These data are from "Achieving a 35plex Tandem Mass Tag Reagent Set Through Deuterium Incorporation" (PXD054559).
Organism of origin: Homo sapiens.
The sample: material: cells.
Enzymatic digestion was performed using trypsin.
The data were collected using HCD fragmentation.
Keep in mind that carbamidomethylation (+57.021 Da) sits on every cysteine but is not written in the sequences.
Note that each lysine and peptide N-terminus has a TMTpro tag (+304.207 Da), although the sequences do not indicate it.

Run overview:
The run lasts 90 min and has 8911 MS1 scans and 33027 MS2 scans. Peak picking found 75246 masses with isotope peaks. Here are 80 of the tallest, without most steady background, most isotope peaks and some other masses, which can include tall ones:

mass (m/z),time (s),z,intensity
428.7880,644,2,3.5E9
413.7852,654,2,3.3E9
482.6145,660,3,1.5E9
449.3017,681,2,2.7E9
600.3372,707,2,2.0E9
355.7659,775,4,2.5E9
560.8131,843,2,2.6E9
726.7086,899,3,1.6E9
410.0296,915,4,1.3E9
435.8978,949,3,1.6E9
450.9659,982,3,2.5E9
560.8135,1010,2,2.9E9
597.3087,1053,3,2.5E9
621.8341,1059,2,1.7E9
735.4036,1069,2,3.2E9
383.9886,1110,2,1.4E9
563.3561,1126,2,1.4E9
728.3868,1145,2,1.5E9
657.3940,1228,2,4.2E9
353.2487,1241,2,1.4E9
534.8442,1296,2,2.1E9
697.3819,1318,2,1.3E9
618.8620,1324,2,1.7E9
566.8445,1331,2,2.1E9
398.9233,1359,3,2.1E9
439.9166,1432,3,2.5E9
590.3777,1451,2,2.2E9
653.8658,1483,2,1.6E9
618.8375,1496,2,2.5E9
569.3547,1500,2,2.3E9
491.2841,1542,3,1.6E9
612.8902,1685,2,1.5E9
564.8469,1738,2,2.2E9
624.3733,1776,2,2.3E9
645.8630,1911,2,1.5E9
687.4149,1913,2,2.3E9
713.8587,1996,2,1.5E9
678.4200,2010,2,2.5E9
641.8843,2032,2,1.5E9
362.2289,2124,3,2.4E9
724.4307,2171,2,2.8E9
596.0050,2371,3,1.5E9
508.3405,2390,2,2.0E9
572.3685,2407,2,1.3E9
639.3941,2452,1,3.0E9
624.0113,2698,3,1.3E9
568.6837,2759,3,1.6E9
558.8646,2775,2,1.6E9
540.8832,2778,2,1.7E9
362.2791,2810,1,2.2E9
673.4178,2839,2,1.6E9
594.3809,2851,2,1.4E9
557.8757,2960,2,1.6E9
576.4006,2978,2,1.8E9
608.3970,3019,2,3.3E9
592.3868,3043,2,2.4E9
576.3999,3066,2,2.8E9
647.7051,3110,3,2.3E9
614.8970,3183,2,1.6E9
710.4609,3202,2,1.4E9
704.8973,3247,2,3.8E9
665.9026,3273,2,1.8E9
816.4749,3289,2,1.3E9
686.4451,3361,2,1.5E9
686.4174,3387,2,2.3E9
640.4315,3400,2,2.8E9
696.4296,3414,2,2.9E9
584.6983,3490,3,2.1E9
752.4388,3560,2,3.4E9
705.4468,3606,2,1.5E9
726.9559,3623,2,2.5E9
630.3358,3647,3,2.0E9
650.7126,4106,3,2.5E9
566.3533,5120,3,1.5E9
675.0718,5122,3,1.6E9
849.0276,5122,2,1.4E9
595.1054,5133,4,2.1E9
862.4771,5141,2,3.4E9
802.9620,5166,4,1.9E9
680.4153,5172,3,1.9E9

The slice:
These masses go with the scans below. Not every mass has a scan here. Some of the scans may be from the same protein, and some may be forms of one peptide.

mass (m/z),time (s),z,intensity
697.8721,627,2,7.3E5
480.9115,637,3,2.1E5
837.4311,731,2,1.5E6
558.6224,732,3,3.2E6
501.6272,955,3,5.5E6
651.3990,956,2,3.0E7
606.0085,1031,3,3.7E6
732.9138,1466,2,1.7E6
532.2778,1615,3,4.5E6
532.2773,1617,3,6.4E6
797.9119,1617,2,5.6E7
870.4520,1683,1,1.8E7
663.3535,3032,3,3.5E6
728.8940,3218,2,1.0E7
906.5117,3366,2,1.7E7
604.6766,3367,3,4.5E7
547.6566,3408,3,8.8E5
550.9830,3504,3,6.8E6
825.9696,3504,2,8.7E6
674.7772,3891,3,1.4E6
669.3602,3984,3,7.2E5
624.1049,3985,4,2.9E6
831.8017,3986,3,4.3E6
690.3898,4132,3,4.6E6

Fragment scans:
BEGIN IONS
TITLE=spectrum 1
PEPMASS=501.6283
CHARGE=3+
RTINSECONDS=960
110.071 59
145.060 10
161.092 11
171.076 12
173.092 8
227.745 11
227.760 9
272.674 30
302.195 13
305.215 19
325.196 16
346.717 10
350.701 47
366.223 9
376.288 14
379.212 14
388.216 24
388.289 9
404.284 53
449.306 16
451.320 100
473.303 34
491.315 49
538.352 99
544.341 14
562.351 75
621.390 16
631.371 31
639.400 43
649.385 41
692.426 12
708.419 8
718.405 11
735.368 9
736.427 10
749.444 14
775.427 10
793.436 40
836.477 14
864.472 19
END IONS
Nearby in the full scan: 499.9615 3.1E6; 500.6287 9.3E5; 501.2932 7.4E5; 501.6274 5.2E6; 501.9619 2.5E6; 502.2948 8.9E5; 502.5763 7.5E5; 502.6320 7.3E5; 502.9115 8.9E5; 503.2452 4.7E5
Plausible peptides:
  VSASSGATSK: 0.99
Fragment matches: 145.060 = int(SG), 173.092 = int(AT), 305.215 = whole tag, 346.717 = y4-H2O++, 376.288 = a1, 404.284 = b1, 451.320 = y1, 473.303 = b2-H2O, 491.315 = b2, 538.352 = y2, 544.341 = b3-H2O, 562.351 = b3, 621.390 = y3-H2O, 631.371 = b4-H2O, 639.400 = y3, 649.385 = b4, 692.426 = y4-H2O, 718.405 = b5-H2O, 749.444 = y5-H2O, 775.427 = b6-H2O, 793.436 = b6, 836.477 = y6-H2O, 864.472 = b7

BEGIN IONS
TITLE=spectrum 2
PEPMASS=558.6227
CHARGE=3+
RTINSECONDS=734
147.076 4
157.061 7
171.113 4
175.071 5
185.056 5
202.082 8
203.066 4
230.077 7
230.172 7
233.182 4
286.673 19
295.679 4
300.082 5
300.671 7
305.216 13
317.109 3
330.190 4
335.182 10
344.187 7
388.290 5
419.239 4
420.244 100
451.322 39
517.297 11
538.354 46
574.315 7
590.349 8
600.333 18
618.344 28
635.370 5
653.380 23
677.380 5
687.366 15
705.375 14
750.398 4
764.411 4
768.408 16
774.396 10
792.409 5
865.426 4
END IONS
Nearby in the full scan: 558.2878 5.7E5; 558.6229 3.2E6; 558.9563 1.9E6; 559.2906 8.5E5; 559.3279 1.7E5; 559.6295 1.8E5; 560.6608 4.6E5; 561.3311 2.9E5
Plausible peptides:
  DPTSSNDDSK: 0.99
Fragment matches: 147.076 = int(SS-CO), 157.061 = int(SS-H2O), 175.071 = int(SS), 185.056 = int(DS-H2O), 202.082 = int(SN), 203.066 = int(DS), 230.077 = int(ND), 305.216 = whole tag, 317.109 = int(SND), 420.244 = b1, 451.322 = y1, 517.297 = b2, 538.354 = y2, 590.349 = a3, 600.333 = b3-H2O, 618.344 = b3, 635.370 = y3-H2O, 653.380 = y3, 677.380 = a4, 687.366 = b4-H2O, 705.375 = b4, 750.398 = y4-H2O, 764.411 = a5, 768.408 = y4, 774.396 = b5-H2O, 792.409 = b5, 865.426 = y5-NH3

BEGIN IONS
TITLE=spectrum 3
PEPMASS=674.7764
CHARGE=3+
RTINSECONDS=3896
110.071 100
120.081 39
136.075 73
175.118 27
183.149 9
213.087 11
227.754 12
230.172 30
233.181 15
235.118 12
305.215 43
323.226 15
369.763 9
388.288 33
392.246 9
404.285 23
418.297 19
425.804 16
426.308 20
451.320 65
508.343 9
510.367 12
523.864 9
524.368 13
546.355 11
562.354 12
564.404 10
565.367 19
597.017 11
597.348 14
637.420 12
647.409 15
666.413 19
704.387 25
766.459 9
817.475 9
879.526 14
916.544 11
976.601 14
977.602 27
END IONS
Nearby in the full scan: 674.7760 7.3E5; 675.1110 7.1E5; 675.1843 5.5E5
Plausible peptides:
  KLPVPLESVK: 0.80
  something unlisted: 0.20
Fragment matches: 305.215 = whole tag, 425.804 = b2++, 451.320 = y1, 523.864 = b4++, 637.420 = y3, 766.459 = y4, 976.601 = y6

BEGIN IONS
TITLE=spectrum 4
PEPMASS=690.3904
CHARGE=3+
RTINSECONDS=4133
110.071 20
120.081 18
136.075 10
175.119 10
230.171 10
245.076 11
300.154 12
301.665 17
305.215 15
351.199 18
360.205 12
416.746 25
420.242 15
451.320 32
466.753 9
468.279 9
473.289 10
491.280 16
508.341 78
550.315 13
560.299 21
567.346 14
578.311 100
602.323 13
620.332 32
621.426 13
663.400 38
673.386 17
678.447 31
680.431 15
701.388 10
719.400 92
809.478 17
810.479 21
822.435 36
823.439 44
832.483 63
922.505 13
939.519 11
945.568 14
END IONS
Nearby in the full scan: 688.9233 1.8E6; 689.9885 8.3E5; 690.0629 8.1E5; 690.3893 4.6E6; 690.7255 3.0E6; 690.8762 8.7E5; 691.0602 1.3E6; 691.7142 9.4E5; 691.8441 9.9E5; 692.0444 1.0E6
Plausible peptides:
  NNSVILADEMGLGK: 0.99
Fragment matches: 245.076 = int(DE), 300.154 = int(LAD), 305.215 = whole tag, 451.320 = y1, 508.341 = y2, 602.323 = b3-H2O, 620.332 = b3, 621.426 = y3, 678.447 = y4, 701.388 = b4-H2O, 719.400 = b4, 832.483 = b5, 945.568 = b6

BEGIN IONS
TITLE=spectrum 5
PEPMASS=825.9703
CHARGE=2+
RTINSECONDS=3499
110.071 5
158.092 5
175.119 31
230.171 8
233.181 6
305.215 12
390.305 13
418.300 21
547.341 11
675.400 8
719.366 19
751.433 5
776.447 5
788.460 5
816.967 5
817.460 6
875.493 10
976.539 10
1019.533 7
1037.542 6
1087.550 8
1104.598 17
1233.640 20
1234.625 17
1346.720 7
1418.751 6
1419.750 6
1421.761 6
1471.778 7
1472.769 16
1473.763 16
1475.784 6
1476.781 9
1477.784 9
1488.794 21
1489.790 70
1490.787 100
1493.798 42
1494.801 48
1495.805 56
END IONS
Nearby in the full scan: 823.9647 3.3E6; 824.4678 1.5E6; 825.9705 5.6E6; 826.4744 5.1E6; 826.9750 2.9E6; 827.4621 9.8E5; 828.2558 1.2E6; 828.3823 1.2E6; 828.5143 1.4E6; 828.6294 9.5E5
Plausible peptides:
  LEQTSSSLAAALR: 0.99
Fragment matches: 158.092 = y1-NH3, 175.119 = y1, 305.215 = whole tag, 390.305 = a1, 418.300 = b1, 547.341 = b2, 675.400 = b3, 776.447 = b4, 788.460 = y8, 816.967 = precursor-H2O++, 817.460 = precursor-NH3++, 875.493 = y9, 976.539 = y10, 1019.533 = b7-H2O, 1037.542 = b7, 1104.598 = y11, 1233.640 = y12, 1346.720 = b11-NH3

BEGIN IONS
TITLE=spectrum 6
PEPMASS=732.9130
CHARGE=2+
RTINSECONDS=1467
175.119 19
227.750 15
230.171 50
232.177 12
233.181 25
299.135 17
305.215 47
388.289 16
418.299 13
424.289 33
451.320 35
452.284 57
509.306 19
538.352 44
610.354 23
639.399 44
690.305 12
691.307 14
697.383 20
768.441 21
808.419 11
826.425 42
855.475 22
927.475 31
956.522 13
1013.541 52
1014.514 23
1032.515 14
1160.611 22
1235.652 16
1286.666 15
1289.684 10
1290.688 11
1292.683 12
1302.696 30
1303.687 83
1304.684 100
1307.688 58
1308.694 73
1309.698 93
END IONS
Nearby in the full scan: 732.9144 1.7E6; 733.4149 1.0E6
Plausible peptides:
  FGTSETSK: 0.99
Fragment matches: 305.215 = whole tag, 424.289 = a1, 451.320 = y1, 452.284 = b1, 509.306 = b2, 538.352 = y2, 610.354 = b3, 639.399 = y3, 697.383 = b4, 768.441 = y4, 808.419 = b5-H2O, 826.425 = b5, 855.475 = y5, 927.475 = b6, 956.522 = y6, 1013.541 = y7, 1014.514 = b7

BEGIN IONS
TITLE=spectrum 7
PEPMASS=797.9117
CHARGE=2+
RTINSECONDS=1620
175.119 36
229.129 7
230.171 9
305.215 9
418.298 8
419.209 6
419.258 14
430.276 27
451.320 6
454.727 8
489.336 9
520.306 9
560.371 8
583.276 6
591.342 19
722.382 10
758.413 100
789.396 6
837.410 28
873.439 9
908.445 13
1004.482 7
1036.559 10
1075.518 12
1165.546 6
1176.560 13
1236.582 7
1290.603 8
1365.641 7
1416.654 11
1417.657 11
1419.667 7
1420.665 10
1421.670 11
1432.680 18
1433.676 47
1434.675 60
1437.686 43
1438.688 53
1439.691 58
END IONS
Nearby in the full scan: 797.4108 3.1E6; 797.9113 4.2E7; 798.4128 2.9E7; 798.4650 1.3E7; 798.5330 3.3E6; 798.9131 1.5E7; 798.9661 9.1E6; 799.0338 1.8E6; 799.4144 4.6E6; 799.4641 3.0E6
Plausible peptides:
  NTAMDAQEALAR: 0.99
Fragment matches: 175.119 = y1, 229.129 = y2-NH3, 305.215 = whole tag, 419.258 = b1, 430.276 = y4, 520.306 = b2, 591.342 = b3, 722.382 = b4, 758.413 = y7, 789.396 = precursor-NH3++, 837.410 = b5, 873.439 = y8, 908.445 = b6, 1004.482 = y9, 1075.518 = y10, 1165.546 = b8, 1176.560 = y11, 1236.582 = b9

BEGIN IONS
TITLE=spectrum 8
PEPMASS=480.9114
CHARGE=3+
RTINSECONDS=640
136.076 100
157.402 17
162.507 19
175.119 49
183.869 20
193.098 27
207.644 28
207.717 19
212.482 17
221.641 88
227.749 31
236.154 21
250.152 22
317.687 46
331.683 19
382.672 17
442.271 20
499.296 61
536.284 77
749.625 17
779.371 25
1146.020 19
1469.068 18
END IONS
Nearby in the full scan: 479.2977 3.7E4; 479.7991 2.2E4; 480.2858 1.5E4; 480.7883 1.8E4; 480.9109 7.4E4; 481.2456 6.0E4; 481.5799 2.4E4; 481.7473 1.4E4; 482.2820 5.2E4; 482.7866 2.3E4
Plausible peptides:
  HGYENPTYR: 0.95
Fragment matches: 136.076 = imm. Y, 175.119 = y1, 221.641 = b1++, 250.152 = b2++, 331.683 = b3++, 442.271 = b1, 499.296 = b2, 536.284 = y4, 779.371 = y6

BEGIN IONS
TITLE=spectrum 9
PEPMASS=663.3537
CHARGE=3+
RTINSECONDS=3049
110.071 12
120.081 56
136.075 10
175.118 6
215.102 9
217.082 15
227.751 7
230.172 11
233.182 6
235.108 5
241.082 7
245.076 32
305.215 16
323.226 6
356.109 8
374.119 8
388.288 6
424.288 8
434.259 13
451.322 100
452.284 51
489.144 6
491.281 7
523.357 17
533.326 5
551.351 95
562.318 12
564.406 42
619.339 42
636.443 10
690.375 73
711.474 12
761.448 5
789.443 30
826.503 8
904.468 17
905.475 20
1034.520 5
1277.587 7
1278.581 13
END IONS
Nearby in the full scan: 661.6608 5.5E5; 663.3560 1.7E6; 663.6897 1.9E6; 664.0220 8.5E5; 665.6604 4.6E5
Plausible peptides:
  EGAGAVDEEDFIK: 0.99
Fragment matches: 120.081 = imm. F, 215.102 = int(VD), 217.082 = int(DE-CO), 245.076 = int(DE), 305.215 = whole tag, 356.109 = int(DEE-H2O), 374.119 = int(DEE), 434.259 = b1, 451.322 = y1, 491.281 = b2, 562.318 = b3, 564.406 = y2, 619.339 = b4, 690.375 = b5, 711.474 = y3, 761.448 = a6, 789.443 = b6, 826.503 = y4, 904.468 = b7, 905.475 = b7 M+1, 1277.587 = b10

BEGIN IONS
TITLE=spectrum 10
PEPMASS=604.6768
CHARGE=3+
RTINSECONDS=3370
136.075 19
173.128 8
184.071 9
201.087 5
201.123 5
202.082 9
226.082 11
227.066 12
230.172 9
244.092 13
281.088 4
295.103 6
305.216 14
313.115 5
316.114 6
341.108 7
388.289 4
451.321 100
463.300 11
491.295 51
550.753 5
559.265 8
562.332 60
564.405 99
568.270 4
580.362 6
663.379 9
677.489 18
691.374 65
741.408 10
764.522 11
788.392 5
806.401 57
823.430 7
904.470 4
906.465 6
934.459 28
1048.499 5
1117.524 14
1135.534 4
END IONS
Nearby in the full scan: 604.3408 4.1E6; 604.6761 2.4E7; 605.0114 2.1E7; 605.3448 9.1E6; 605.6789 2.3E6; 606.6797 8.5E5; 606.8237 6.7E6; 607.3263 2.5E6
Plausible peptides:
  WAEDQNSLLK: 0.99
Fragment matches: 173.128 = int(SL-CO), 184.071 = int(NS-H2O), 201.087 = int(AE), 201.123 = int(SL), 202.082 = int(NS), 244.092 = int(DQ), 305.216 = whole tag, 316.114 = int(AED), 451.321 = y1, 463.300 = a1, 491.295 = b1, 562.332 = b2, 564.405 = y2, 663.379 = a3, 677.489 = y3, 691.374 = b3, 764.522 = y4, 788.392 = b4-H2O, 806.401 = b4, 906.465 = a5, 934.459 = b5, 1048.499 = b6, 1117.524 = b7-H2O, 1135.534 = b7

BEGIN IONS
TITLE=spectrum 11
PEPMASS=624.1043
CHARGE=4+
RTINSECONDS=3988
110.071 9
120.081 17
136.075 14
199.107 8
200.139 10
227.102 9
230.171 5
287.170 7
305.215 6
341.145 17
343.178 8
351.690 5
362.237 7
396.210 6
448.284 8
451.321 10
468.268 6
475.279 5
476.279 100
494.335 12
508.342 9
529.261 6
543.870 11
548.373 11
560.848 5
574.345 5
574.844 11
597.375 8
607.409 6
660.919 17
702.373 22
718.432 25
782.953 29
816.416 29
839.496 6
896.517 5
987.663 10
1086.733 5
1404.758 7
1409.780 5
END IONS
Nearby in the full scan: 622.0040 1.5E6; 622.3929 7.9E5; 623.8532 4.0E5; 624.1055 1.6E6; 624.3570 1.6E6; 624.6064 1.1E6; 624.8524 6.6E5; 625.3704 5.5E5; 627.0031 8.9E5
Plausible peptides:
  GNPENIEDAYVAVIRPK: 0.99
Fragment matches: 136.075 = imm. Y, 199.107 = int(PE-CO), 227.102 = int(PE), 305.215 = whole tag, 341.145 = int(NPE), 362.237 = b1, 448.284 = a2, 451.321 = y1, 476.279 = b2, 494.335 = y6++, 543.870 = y7++, 548.373 = y2, 660.919 = y9++, 702.373 = b4, 718.432 = y10++, 782.953 = y11++, 816.416 = b5, 839.496 = y12++, 896.517 = y13++, 987.663 = y6, 1086.733 = y7

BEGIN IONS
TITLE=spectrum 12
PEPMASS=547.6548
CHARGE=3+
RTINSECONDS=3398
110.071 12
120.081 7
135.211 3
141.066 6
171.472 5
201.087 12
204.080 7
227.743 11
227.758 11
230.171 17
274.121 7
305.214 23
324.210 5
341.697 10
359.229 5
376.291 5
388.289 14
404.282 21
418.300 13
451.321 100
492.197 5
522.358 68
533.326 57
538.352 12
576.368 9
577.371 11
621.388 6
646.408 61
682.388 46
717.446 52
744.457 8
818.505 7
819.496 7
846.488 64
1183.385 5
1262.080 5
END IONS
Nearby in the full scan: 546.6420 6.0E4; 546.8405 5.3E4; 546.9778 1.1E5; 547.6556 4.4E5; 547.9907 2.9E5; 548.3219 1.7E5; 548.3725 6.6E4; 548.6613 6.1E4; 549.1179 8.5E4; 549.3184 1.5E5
Plausible peptides:
  VELAEICAK: 0.99
Fragment matches: 201.087 = int(AE), 274.121 = int(IC), 305.214 = whole tag, 341.697 = y3++, 376.291 = a1, 404.282 = b1, 451.321 = y1, 522.358 = y2, 533.326 = b2, 646.408 = b3, 682.388 = y3, 717.446 = b4, 846.488 = b5

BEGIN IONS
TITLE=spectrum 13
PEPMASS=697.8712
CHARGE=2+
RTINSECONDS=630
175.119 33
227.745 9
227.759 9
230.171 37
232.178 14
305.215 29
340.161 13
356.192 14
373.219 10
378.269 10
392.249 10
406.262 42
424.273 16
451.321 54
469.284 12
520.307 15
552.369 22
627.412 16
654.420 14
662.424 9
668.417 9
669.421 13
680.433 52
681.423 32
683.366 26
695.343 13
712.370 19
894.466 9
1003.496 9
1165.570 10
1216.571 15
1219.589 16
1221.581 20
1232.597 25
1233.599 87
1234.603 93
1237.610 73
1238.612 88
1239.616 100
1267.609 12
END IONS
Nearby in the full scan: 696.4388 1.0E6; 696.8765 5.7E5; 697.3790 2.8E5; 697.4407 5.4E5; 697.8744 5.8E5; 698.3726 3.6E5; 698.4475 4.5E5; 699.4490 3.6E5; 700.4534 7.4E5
Plausible peptides:
  SQYPNQPTR: 0.90
Fragment matches: 175.119 = y1, 305.215 = whole tag, 356.192 = y3-NH3, 373.219 = y3, 392.249 = b1, 520.307 = b2, 683.366 = b3, 695.343 = y6-NH3, 712.370 = y6, 894.466 = b5, 1003.496 = y8

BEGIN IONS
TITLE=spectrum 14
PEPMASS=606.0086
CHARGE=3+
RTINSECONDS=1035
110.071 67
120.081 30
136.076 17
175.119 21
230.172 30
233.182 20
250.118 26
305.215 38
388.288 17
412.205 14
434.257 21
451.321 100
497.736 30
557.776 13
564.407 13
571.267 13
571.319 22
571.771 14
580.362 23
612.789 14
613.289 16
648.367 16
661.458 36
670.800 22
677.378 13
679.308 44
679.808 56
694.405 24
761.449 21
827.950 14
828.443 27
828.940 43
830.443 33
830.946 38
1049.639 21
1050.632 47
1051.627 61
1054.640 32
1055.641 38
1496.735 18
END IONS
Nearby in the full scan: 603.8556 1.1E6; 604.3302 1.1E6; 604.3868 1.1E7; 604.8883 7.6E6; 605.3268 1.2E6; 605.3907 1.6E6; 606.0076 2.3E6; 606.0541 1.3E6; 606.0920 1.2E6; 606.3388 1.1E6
Plausible peptides: unknown

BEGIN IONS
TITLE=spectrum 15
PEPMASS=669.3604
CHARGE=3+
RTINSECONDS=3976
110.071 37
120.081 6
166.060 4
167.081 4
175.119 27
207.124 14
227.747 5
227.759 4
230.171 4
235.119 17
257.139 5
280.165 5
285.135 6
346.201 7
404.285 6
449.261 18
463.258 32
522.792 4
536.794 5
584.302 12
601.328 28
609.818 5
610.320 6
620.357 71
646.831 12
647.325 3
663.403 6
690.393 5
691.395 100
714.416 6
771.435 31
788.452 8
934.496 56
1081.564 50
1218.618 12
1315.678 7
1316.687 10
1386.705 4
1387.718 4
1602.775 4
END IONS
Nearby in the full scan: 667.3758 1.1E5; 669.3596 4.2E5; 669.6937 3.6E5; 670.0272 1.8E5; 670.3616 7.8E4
Plausible peptides:
  VTDAPHFYGLPSLER: 0.99
Fragment matches: 110.071 = imm. H, 120.081 = imm. F, 175.119 = y1, 207.124 = int(PH-CO), 235.119 = int(PH), 257.139 = int(HF-CO), 285.135 = int(HF), 404.285 = b1, 463.258 = b6++, 536.794 = b7++, 584.302 = y5-NH3, 601.328 = y5, 609.818 = y10++, 610.320 = y10++ M+1, 620.357 = b3, 646.831 = b9++, 663.403 = a4, 691.395 = b4, 714.416 = y6, 771.435 = y7, 788.452 = b5, 934.496 = y8, 1081.564 = y9, 1218.618 = y10, 1315.678 = y11, 1316.687 = y11 M+1, 1386.705 = y12, 1387.718 = b10-H2O, 1602.775 = y14

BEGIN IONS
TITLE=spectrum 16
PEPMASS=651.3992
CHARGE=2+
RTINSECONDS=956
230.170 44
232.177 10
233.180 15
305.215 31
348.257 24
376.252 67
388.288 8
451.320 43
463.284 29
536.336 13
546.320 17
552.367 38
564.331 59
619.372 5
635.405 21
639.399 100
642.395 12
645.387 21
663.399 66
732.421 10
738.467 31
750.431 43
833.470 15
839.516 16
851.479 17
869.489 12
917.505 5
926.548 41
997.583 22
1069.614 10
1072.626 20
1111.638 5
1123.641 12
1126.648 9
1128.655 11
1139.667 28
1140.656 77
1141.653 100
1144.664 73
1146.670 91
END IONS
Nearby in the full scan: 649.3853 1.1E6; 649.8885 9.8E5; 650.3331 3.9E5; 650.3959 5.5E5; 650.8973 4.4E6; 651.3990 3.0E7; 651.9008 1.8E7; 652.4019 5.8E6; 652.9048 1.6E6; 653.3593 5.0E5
Plausible peptides:
  ASTVSTK: 0.99
Fragment matches: 305.215 = whole tag, 348.257 = a1, 376.252 = b1, 451.320 = y1, 463.284 = b2, 536.336 = a3, 546.320 = b3-H2O, 552.367 = y2, 564.331 = b3, 635.405 = a4, 639.399 = y3, 642.395 = precursor-H2O++, 645.387 = b4-H2O, 663.399 = b4, 732.421 = b5-H2O, 738.467 = y4, 750.431 = b5, 833.470 = b6-H2O, 839.516 = y5, 851.479 = b6, 926.548 = y6

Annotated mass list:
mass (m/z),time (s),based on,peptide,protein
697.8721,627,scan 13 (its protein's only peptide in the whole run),SQYPNQPTR,NR2F2 (rests on one peptide)
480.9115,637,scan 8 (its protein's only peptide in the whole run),HGYENPTYR,APLP1 (rests on one peptide)
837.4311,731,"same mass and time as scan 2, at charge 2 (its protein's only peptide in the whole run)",DPTSSNDDSK,CNOT2 (rests on one peptide)
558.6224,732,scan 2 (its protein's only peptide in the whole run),DPTSSNDDSK,CNOT2 (rests on one peptide)
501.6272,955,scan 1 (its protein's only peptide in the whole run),VSASSGATSK,CAST (rests on one peptide)
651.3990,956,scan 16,ASTVSTK,CLASP1
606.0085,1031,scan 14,not assigned,-
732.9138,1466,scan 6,FGTSETSK,RANBP2
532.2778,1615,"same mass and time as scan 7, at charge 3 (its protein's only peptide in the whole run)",NTAMDAQEALAR,RSRC2 (rests on one peptide)
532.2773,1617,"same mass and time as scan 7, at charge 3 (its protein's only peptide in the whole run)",NTAMDAQEALAR,RSRC2 (rests on one peptide)
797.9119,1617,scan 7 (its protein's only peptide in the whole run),NTAMDAQEALAR,RSRC2 (rests on one peptide)
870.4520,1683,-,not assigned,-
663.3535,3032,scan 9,EGAGAVDEEDFIK,CLASP1
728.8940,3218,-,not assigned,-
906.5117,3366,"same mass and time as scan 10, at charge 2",WAEDQNSLLK,RANBP2 (or a close relative)
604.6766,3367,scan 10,WAEDQNSLLK,RANBP2 (or a close relative)
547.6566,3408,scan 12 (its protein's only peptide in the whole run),VELAEICAK,GALK2 (rests on one peptide)
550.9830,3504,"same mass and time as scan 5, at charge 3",LEQTSSSLAAALR,CASKIN2
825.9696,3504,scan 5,LEQTSSSLAAALR,CASKIN2
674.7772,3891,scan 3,KLPVPLESVK (uncertain),"RANBP2 (or a close relative), if the peptide is right"
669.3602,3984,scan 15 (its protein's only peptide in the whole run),VTDAPHFYGLPSLER,RTTN (rests on one peptide)
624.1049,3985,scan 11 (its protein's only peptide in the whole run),GNPENIEDAYVAVIRPK,KRIT1 (rests on one peptide)
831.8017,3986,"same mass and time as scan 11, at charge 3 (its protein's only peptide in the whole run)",GNPENIEDAYVAVIRPK,KRIT1 (rests on one peptide)
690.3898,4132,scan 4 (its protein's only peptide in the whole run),NNSVILADEMGLGK,CHD2 (rests on one peptide)

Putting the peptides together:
- Scans 6 and 10: 2 peptides of E3 SUMO-protein ligase RanBP2 (RANBP2, P49792). These scans cover residues 803-812 and 1523-1530 of its 3224 residues. 1 of the peptides could also come from a close relative. Scan 3 may belong here too.
- Scans 9 and 16: 2 peptides of CLIP-associating protein 1 (CLASP1, Q7Z460). These scans cover residues 292-304 and 581-587 of its 1538 residues.